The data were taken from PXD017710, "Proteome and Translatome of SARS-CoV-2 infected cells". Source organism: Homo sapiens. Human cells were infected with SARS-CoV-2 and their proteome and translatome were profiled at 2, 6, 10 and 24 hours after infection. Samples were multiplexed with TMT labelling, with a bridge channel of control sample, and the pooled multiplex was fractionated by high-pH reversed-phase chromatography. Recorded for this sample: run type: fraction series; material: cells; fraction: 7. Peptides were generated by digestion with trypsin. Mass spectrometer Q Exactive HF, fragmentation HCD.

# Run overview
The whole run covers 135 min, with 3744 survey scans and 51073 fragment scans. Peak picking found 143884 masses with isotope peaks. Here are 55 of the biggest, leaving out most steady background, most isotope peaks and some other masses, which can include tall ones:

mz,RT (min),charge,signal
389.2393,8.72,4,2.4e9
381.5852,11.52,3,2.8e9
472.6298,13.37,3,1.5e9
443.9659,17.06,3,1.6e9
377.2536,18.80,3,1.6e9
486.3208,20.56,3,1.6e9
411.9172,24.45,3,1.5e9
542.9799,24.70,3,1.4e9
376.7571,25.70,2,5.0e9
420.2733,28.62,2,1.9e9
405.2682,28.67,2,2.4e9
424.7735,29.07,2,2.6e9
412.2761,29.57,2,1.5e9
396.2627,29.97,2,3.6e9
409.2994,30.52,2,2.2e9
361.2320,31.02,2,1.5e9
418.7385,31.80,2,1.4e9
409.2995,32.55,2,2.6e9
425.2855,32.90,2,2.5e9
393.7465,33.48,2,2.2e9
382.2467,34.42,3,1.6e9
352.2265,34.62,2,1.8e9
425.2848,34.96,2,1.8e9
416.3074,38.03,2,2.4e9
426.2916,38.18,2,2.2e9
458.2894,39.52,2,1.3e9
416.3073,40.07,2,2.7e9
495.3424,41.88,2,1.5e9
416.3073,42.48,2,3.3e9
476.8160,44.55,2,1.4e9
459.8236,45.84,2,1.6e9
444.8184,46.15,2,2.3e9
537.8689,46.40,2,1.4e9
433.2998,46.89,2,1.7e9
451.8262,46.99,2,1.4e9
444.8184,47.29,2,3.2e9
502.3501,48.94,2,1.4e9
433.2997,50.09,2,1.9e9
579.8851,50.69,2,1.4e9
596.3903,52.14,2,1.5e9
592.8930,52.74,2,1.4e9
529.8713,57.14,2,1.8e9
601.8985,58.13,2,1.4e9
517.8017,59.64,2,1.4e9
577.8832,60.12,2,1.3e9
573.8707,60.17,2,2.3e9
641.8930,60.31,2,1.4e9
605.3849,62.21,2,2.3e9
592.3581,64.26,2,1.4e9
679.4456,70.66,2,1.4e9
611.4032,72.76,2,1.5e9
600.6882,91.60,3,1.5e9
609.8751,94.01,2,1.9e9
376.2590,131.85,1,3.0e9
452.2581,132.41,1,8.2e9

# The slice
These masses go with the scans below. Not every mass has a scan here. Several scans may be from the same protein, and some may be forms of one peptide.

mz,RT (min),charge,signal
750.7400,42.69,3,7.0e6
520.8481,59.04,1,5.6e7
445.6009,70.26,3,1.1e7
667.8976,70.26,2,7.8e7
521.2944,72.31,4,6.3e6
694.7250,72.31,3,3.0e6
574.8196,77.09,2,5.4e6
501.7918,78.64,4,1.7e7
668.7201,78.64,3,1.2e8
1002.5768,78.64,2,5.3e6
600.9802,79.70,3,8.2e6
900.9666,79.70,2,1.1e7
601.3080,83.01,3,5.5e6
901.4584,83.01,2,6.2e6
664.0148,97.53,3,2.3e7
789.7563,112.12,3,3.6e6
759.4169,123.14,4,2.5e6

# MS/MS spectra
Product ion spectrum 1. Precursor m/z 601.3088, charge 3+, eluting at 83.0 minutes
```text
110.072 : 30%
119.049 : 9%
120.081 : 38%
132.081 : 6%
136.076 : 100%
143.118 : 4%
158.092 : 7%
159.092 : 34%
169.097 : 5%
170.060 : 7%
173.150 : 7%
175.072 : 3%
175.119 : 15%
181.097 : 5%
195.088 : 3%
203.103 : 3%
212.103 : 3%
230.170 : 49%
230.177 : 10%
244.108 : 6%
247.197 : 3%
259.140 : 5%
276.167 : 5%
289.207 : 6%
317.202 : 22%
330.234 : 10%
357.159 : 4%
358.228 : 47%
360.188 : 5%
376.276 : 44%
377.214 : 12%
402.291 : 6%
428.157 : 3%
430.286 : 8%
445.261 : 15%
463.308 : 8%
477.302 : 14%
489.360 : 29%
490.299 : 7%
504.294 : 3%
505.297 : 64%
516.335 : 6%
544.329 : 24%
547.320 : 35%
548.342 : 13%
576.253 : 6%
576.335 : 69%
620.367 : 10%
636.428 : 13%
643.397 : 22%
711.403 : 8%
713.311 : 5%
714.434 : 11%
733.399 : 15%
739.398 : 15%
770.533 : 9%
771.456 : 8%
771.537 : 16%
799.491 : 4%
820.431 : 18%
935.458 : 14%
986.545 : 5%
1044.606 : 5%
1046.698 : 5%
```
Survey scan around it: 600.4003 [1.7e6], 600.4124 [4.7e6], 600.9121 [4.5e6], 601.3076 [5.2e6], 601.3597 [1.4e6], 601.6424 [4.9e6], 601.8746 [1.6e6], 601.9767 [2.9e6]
Fragment matches: 175.119: y1 +R; 276.167: y2 +T; 377.214: y3 +T; 490.299: y4 +L; 547.320: y5 +G; 733.399: y6 +W; 820.431: y7 +S; 935.458: y8 +N(deam); 358.228: b1 +(tmt)-Q; 505.297: b2 +F; 576.335: b3 +A; 739.398: b4 +Y; 158.092: y1-NH3; 259.140: y2-NH3; 360.188: y3-NH3; 330.234: a1; 477.302: a2; 548.342: a3; 711.403: a4; 203.103: int(TT); 244.108: int(WG); 120.081: F immonium; 136.076: Y immonium; 159.092: W immonium; 230.170: tag ion
Shortlist:
1. (tmt)-QFAYQN(deam)SWGLTTR: 99%
From: Bifunctional glutamate/proline--tRNA ligase (EPRS1, P07814)

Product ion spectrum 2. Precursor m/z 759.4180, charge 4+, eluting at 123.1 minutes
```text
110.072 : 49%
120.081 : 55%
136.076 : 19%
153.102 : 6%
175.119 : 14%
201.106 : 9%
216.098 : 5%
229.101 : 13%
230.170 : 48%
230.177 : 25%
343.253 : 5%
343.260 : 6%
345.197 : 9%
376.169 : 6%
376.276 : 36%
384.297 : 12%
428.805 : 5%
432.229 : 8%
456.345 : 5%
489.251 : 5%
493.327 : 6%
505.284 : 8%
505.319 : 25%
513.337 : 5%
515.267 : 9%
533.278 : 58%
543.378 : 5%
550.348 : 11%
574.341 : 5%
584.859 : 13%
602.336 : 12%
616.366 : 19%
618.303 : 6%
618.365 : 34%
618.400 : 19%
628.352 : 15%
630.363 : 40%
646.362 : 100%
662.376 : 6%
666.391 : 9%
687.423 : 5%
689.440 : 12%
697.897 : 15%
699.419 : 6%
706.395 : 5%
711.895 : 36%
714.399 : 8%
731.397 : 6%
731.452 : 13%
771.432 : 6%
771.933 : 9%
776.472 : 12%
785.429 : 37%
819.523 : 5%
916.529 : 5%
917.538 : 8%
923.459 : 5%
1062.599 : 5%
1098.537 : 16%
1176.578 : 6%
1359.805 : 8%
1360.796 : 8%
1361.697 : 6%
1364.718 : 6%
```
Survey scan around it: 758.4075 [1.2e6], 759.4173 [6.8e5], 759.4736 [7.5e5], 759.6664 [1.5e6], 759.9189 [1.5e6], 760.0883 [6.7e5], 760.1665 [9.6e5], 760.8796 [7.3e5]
Fragment matches: 376.276: y1 +K(tmt); 505.319: y2 +E; 618.400: y3 +L; 689.440: y4 +A; 776.472: y5 +S; 428.805: b4++; 493.327: b5++ +E; 550.348: b6++ +N; 630.363: b7++ +C(cam); 711.895: b8++ +Y; 785.429: b9++ +F; 376.169: int(FPM); 120.081: F immonium; 136.076: Y immonium; 230.170: tag ion
Shortlist:
1. (tmt)-K(tmt)LGVENC(cam)YFPMFVSQSALEK(tmt): 99%
From: Bifunctional glutamate/proline--tRNA ligase (EPRS1, P07814)

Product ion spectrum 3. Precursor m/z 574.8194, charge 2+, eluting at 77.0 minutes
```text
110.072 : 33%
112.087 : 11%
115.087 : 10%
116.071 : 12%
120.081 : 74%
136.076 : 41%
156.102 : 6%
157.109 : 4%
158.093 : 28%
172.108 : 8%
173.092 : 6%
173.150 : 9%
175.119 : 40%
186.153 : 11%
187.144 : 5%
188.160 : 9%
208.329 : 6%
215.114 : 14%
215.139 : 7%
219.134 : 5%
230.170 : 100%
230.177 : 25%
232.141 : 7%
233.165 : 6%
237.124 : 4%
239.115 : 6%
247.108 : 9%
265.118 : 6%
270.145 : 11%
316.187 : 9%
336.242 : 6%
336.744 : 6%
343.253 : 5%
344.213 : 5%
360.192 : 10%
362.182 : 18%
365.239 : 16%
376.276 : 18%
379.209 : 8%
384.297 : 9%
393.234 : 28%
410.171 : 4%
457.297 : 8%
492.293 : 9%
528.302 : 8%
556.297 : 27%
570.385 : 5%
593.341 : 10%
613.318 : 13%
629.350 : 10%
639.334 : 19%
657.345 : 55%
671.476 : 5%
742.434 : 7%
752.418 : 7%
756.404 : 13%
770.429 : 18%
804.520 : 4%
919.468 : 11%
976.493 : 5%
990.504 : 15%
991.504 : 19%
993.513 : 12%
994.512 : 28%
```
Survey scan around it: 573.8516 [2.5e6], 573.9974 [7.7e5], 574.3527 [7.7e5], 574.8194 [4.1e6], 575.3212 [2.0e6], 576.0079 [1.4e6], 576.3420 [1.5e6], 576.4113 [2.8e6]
Fragment matches: 175.119: y1 +R; 232.141: y2 +G; 379.209: y3 +F; 492.293: y4 +L; 593.341: y5 +T; 756.404: y6 +Y; 393.234: b1 +(tmt)-Y; 556.297: b2 +Y; 657.345: b3 +T; 770.429: b4 +L; 157.109: y1-H2O; 158.093: y1-NH3; 215.114: y2-NH3; 362.182: y3-NH3; 639.334: b3-H2O; 752.418: b4-H2O; 365.239: a1; 528.302: a2; 629.350: a3; 742.434: a4; 187.144: int(TL-CO); 215.139: int(TL); 237.124: int(YT-CO); 247.108: int(YT-H2O); 265.118: int(YT); 112.087: R-NH3 immonium; 120.081: F immonium; 136.076: Y immonium; 230.170: tag ion
Shortlist:
1. (tmt)-YYTLFGR: 99%
From: Bifunctional glutamate/proline--tRNA ligase (EPRS1, P07814)

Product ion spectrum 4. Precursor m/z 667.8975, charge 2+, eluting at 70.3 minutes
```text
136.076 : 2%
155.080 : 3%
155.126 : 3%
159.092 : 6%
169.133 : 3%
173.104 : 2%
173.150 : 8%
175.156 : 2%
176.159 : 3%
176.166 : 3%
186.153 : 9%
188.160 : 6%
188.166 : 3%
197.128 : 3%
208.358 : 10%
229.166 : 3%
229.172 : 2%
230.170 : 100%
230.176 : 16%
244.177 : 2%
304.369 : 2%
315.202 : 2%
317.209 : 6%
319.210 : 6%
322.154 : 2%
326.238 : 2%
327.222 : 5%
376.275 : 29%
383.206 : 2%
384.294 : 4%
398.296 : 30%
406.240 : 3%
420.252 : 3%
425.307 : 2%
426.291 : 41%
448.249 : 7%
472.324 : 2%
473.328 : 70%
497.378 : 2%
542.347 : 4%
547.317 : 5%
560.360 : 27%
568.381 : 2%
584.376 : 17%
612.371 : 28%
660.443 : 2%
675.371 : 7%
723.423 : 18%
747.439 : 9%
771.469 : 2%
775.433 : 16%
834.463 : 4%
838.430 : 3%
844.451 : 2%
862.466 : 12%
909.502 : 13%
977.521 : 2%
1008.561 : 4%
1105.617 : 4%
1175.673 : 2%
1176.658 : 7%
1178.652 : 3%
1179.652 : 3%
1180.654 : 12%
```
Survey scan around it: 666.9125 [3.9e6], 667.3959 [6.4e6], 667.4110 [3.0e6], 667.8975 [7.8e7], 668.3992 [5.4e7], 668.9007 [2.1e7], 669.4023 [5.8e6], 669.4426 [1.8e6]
Fragment matches: 376.275: y1 +K(tmt); 473.328: y2 +P; 560.360: y3 +S; 723.423: y4 +Y; 909.502: y5 +W; 327.222: b1 +(tmt)-P; 426.291: b2 +V; 612.371: b3 +W; 775.433: b4 +Y; 862.466: b5 +S; 542.347: y3-H2O; 844.451: b5-H2O; 398.296: a2; 584.376: a3; 747.439: a4; 136.076: Y immonium; 159.092: W immonium; 230.170: tag ion
Shortlist:
1. (tmt)-PVWYSPK(tmt): 99%
From: Bifunctional glutamate/proline--tRNA ligase (EPRS1, P07814)

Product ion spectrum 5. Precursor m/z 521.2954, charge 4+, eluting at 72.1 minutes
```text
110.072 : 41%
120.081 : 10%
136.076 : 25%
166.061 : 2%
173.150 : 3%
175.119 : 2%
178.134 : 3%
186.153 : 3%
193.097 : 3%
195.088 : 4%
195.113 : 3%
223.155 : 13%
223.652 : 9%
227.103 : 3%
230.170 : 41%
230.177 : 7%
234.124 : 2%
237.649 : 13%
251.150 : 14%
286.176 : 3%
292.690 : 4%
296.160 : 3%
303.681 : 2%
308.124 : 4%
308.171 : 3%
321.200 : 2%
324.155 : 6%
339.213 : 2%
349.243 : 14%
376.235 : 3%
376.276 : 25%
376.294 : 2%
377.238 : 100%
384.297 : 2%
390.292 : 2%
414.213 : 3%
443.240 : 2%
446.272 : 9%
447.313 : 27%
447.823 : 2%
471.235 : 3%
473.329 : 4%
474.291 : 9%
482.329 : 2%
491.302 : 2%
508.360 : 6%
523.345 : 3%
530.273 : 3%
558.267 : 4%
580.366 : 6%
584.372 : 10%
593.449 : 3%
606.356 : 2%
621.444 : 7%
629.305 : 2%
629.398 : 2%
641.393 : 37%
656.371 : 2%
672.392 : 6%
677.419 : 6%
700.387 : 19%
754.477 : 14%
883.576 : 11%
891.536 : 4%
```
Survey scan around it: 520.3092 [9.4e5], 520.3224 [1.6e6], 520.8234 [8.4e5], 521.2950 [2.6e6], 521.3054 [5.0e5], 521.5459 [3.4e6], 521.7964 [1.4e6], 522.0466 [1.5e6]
Fragment matches: 376.276: y1 +K(tmt); 447.313: y2 +A; 584.372: y3 +H; 292.690: y3++; 641.393: y4 +G; 321.200: y4++; 754.477: y5 +I; 891.536: y6 +H; 446.272: y6++; 656.371: y10++; 377.238: b1 +(tmt)-F; 474.291: b2 +P; 700.387: b4 +PE; 349.243: a1; 672.392: a4; 195.088: int(GH); 195.113: int(PP); 223.155: int(LH-CO); 227.103: int(PE); 251.150: int(LH); 308.124: int(SGY); 308.171: int(HIG); 324.155: int(PPE); 414.213: int(YLH); 471.235: int(GYLH); 110.072: H immonium; 120.081: F immonium; 136.076: Y immonium; 230.170: tag ion
Shortlist:
1. (tmt)-FPPEASGYLHIGHAK(tmt): 99%
From: Bifunctional glutamate/proline--tRNA ligase (EPRS1, P07814)

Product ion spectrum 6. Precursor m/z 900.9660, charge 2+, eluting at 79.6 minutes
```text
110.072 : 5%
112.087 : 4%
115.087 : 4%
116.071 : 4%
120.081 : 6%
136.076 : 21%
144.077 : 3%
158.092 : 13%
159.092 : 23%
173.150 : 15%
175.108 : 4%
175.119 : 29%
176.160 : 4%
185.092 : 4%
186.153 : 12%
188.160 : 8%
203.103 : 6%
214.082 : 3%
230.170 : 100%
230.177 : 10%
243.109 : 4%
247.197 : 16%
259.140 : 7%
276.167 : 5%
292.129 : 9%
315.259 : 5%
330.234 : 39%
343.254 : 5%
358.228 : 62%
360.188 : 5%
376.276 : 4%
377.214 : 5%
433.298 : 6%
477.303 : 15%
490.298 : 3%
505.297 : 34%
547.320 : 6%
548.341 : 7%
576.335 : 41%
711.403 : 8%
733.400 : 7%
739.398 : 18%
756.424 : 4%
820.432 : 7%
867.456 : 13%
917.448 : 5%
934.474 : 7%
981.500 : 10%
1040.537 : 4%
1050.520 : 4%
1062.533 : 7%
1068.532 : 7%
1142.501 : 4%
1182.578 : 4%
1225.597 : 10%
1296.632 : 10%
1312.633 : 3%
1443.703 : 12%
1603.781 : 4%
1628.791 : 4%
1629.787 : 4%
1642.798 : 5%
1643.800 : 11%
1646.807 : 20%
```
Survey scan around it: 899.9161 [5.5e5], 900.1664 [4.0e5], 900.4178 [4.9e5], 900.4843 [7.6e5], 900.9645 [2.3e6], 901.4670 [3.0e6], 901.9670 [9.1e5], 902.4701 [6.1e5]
Relative to scan 1, the neutral mass is about 0.99 Da lighter. Recurring here: scan 1's b4, y1, y2, y3, y4, y5, y6 and y7. Moved by the same mass: scan 1's y8 to 934.474.
Fragment matches: 175.119: y1 +R; 276.167: y2 +T; 377.214: y3 +T; 490.298: y4 +L; 547.320: y5 +G; 733.400: y6 +W; 820.432: y7 +S; 934.474: y8 +N; 1062.533: y9 +Q; 1225.597: y10 +Y; 1296.632: y11 +A; 1443.703: y12 +F; 358.228: b1 +(tmt)-Q; 505.297: b2 +F; 576.335: b3 +A; 739.398: b4 +Y; 867.456: b5 +Q; 981.500: b6 +N; 1068.532: b7 +S; 158.092: y1-NH3; 259.140: y2-NH3; 360.188: y3-NH3; 917.448: y8-NH3; 1050.520: b7-H2O; 330.234: a1; 477.303: a2; 548.341: a3; 711.403: a4; 1040.537: a7; 175.108: int(TT-CO); 185.092: int(TT-H2O); 203.103: int(TT); 243.109: int(QN); 292.129: int(YQ); 112.087: R-NH3 immonium; 120.081: F immonium; 136.076: Y immonium; 159.092: W immonium; 230.170: tag ion
Shortlist:
1. (tmt)-QFAYQNSWGLTTR: 99%
From: Bifunctional glutamate/proline--tRNA ligase (EPRS1, P07814)

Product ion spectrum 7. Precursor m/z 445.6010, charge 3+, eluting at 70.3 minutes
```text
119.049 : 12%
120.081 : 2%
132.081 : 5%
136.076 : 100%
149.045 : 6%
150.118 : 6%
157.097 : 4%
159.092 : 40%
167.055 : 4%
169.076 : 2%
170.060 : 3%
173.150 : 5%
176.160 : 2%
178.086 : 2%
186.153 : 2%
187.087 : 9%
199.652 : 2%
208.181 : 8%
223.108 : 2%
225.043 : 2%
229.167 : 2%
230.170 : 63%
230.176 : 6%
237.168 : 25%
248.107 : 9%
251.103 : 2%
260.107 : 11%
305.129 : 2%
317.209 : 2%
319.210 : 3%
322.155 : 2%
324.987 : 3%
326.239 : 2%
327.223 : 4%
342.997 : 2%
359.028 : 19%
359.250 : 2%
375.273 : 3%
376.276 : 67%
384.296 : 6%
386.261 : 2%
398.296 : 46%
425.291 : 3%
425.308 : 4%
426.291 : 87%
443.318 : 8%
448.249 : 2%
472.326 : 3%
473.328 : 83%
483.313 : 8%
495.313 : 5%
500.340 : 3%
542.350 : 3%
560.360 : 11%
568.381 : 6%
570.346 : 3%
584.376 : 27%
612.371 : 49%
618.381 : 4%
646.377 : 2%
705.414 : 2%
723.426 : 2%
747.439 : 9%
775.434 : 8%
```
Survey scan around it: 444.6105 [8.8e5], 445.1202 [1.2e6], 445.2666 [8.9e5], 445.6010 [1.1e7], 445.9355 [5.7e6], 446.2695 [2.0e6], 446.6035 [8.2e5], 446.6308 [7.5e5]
The same neutral mass as scan 4, at another charge and at about the same time. Recurring here: that scan's b1, b2, b3, b4, y1, y2, y3 and y4.
Fragment matches: 376.276: y1 +K(tmt); 473.328: y2 +P; 237.168: y2++; 560.360: y3 +S; 723.426: y4 +Y; 327.223: b1 +(tmt)-P; 426.291: b2 +V; 612.371: b3 +W; 775.434: b4 +Y; 359.250: y1-NH3; 542.350: y3-H2O; 705.414: y4-H2O; 398.296: a2; 584.376: a3; 747.439: a4; 223.108: int(YS-CO); 251.103: int(YS); 136.076: Y immonium; 159.092: W immonium; 230.170: tag ion
Shortlist:
1. (tmt)-PVWYSPK(tmt): 99%
From: Bifunctional glutamate/proline--tRNA ligase (EPRS1, P07814)

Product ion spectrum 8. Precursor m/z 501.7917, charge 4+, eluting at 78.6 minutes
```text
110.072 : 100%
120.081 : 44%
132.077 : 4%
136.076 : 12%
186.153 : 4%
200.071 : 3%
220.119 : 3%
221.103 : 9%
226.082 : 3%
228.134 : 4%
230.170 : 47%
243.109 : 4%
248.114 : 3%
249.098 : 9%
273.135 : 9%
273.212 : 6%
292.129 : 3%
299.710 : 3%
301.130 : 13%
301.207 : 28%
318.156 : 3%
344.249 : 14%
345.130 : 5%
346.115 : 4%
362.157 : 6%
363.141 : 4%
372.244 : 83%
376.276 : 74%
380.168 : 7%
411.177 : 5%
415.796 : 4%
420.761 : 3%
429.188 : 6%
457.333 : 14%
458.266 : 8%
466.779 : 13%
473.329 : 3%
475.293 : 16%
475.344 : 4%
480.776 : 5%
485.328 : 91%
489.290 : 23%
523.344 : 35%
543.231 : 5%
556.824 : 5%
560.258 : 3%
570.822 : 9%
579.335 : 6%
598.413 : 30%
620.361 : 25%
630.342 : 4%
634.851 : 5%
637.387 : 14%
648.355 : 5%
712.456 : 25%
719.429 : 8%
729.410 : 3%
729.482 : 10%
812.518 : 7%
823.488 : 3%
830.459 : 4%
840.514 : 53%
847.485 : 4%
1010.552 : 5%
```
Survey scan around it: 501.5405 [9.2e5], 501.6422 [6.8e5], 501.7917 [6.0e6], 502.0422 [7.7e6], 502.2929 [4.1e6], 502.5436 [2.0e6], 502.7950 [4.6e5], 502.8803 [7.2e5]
Fragment matches: 376.276: y1 +K(tmt); 523.344: y2 +F; 637.387: y3 +N; 301.207: b1 +(tmt)-A; 372.244: b2 +A; 485.328: b3 +L; 598.413: b4 +L; 712.456: b5 +N; 840.514: b6 +Q; 489.290: b7++ +H; 570.822: b8++ +Y; 634.851: b9++ +Q; 620.361: y3-NH3; 719.429: y4-NH3; 847.485: y5-NH3; 1010.552: y6-NH3; 823.488: b6-NH3; 480.776: b7-NH3++; 273.212: a1; 344.249: a2; 457.333: a3; 812.518: a6; 228.134: int(LN); 243.109: int(NQ); 273.135: int(HY-CO); 292.129: int(YQ); 301.130: int(HY); 380.168: int(NQH); 429.188: int(QHY); 543.231: int(NQHY); 110.072: H immonium; 120.081: F immonium; 136.076: Y immonium; 230.170: tag ion
Shortlist:
1. (tmt)-AALLNQHYQVNFK(tmt): 99%
From: Bifunctional glutamate/proline--tRNA ligase (EPRS1, P07814)

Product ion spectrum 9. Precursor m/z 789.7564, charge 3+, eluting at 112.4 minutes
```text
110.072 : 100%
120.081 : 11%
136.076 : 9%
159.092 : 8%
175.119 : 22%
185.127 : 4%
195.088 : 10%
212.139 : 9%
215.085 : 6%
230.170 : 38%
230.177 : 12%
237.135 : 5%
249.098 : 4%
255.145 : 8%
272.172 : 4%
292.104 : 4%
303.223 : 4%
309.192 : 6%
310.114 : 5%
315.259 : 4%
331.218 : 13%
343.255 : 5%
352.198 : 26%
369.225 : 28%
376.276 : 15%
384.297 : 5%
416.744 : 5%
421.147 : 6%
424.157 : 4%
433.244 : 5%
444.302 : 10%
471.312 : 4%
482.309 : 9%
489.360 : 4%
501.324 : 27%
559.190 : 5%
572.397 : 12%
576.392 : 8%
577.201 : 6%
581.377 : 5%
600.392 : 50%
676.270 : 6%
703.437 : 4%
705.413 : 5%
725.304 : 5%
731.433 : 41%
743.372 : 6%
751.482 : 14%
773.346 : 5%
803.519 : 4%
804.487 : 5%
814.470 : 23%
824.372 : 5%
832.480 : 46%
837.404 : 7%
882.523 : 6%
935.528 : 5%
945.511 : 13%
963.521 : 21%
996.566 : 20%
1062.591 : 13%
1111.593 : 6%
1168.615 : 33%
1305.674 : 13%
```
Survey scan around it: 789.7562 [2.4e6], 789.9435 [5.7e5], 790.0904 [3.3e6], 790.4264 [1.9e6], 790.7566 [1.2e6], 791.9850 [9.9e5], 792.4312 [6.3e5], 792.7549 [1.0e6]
Fragment matches: 175.119: y1 +R; 272.172: y2 +P; 369.225: y3 +P; 482.309: y4 +L; 581.377: y5 +V; 751.482: y7 +GL; 882.523: y8 +M; 996.566: y9 +N; 1111.593: y10 +D; 1168.615: y11 +G; 1305.674: y12 +H; 331.218: b1 +(tmt)-T; 444.302: b2 +I; 501.324: b3 +G; 600.392: b4 +V; 731.433: b5 +M; 832.480: b6 +T; 963.521: b7 +M; 1062.591: b8 +V; 743.372: b12++; 837.404: b14++ +MG; 255.145: y2-NH3; 352.198: y3-NH3; 814.470: b6-H2O; 945.511: b7-H2O; 303.223: a1; 572.397: a4; 703.437: a5; 804.487: a6; 935.528: a7; 195.088: int(HG); 237.135: int(VH); 310.114: int(HGD); 424.157: int(HGDN); 110.072: H immonium; 230.170: tag ion
Shortlist:
1. (tmt)-TIGVMTMVHGDNMGLVLPPR: 99%
From: Bifunctional glutamate/proline--tRNA ligase (EPRS1, P07814)

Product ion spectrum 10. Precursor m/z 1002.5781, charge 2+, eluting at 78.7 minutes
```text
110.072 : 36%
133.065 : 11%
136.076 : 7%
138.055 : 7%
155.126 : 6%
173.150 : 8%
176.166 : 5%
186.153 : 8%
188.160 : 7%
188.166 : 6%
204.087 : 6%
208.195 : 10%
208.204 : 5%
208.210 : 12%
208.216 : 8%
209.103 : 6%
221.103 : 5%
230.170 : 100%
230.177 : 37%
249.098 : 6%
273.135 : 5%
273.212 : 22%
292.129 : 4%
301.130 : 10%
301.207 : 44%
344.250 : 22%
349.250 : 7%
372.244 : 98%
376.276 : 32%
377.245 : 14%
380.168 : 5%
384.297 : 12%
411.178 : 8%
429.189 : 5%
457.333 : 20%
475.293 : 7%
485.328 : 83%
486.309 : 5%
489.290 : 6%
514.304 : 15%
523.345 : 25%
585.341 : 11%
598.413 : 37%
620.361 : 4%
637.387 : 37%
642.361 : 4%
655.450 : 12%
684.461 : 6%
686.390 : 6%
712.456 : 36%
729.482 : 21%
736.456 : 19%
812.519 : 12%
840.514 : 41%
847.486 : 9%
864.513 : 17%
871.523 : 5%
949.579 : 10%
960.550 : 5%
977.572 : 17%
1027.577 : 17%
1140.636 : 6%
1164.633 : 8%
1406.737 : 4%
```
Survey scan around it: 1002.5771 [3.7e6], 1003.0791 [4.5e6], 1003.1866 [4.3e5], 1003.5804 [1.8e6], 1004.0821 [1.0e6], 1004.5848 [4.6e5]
The same neutral mass as scan 8, in a different charge state and at about the same time. The peaks in common include scan 8's b3, b4, b5, b6, b7++, y1, y2 and y3.
Fragment matches: 376.276: y1 +K(tmt); 523.345: y2 +F; 637.387: y3 +N; 736.456: y4 +V; 864.513: y5 +Q; 1027.577: y6 +Y; 1164.633: y7 +H; 1406.737: y9 +NQ; 301.207: b1 +(tmt)-A; 372.244: b2 +A; 485.328: b3 +L; 598.413: b4 +L; 712.456: b5 +N; 840.514: b6 +Q; 977.572: b7 +H; 489.290: b7++; 1140.636: b8 +Y; 620.361: y3-NH3; 847.486: y5-NH3; 960.550: b7-NH3; 273.212: a1; 344.250: a2; 457.333: a3; 684.461: a5; 812.519: a6; 949.579: a7; 273.135: int(HY-CO); 292.129: int(YQ); 301.130: int(HY); 380.168: int(NQH); 429.189: int(QHY); 110.072: H immonium; 136.076: Y immonium; 230.170: tag ion
Shortlist:
1. (tmt)-AALLNQHYQVNFK(tmt): 99%
From: Bifunctional glutamate/proline--tRNA ligase (EPRS1, P07814)

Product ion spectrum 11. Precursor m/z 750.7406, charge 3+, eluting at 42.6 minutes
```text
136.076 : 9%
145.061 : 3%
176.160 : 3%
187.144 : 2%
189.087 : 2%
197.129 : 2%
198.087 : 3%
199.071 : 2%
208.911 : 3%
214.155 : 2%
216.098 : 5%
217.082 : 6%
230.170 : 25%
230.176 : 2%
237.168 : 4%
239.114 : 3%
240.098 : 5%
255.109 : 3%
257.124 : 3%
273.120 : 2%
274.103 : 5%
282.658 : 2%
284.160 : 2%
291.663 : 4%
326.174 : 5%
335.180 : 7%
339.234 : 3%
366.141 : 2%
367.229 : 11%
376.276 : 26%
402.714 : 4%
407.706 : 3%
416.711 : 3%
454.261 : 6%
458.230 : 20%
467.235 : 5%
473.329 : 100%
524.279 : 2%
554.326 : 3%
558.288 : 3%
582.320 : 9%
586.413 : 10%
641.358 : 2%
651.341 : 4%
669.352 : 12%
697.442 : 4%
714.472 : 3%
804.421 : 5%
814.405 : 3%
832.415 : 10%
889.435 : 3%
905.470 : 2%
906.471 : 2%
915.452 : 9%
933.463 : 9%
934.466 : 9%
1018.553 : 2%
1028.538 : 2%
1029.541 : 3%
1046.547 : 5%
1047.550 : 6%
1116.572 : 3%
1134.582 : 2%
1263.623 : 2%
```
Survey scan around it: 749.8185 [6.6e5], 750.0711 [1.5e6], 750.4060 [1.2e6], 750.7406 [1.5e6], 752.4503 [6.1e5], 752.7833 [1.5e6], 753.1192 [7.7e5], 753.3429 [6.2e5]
Fragment matches: 376.276: y1 +K(tmt); 473.329: y2 +P; 237.168: y2++; 586.413: y3 +L; 714.472: y4 +Q; 367.229: b1 +(tmt)-H; 454.261: b2 +S; 582.320: b3 +Q; 291.663: b3++; 669.352: b4 +S; 335.180: b4++; 832.415: b5 +Y; 416.711: b5++; 933.463: b6 +T; 467.235: b6++; 1046.547: b7 +L; 697.442: y4-NH3; 282.658: b3-H2O++; 651.341: b4-H2O; 326.174: b4-H2O++; 814.405: b5-H2O; 407.706: b5-H2O++; 915.452: b6-H2O; 458.230: b6-H2O++; 1028.538: b7-H2O; 558.288: b8-H2O++; 339.234: a1; 554.326: a3; 641.358: a4; 804.421: a5; 905.470: a6; 1018.553: a7; 145.061: int(GS); 189.087: int(SE-CO); 198.087: int(SQ-H2O); 199.071: int(SE-H2O); 216.098: int(SQ); 217.082: int(SE); 255.109: int(GSQ-H2O); 257.124: int(QQ); 273.120: int(GSQ); 274.103: int(SEG); 136.076: Y immonium; 230.170: tag ion; 906.471: a6 13C; 934.466: b6 13C; 1029.541: b7-H2O 13C; 1047.550: b7 13C
Shortlist:
1. (tmt)-HSQSYTLSEGSQQLPK(tmt) with an M+2 precursor: 99%
From: Isoform B of Annexin A13 (ANXA13, P27216-2)

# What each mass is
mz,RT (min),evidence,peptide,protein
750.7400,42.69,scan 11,(tmt)-HSQSYTLSEGSQQLPK(tmt) with an M+2 precursor,ANXA13
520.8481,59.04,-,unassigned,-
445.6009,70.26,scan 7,(tmt)-PVWYSPK(tmt),EPRS1
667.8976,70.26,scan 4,(tmt)-PVWYSPK(tmt),EPRS1
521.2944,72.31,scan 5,(tmt)-FPPEASGYLHIGHAK(tmt),EPRS1
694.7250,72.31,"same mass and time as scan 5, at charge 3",(tmt)-FPPEASGYLHIGHAK(tmt),EPRS1
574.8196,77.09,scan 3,(tmt)-YYTLFGR,EPRS1
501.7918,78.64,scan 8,(tmt)-AALLNQHYQVNFK(tmt),EPRS1
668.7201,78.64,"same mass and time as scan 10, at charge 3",(tmt)-AALLNQHYQVNFK(tmt),EPRS1
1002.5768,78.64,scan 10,(tmt)-AALLNQHYQVNFK(tmt),EPRS1
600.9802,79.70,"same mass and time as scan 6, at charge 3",(tmt)-QFAYQNSWGLTTR,EPRS1
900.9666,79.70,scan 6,(tmt)-QFAYQNSWGLTTR,EPRS1
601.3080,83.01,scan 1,(tmt)-QFAYQN(deam)SWGLTTR,EPRS1
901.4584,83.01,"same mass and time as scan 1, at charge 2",(tmt)-QFAYQN(deam)SWGLTTR,EPRS1
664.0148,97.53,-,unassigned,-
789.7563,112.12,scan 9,(tmt)-TIGVMTMVHGDNMGLVLPPR,EPRS1
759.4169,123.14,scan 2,(tmt)-K(tmt)LGVENC(cam)YFPMFVSQSALEK(tmt),EPRS1

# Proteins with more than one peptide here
- Scans 1, 2, 3, 4, 5, 6, 7, 8, 9 and 10: 7 peptides of Bifunctional glutamate/proline--tRNA ligase (EPRS1, P07814). These scans cover residues 202-229, 543-549, 1070-1089, 1266-1298 and 1504-1510 of its 1512 residues.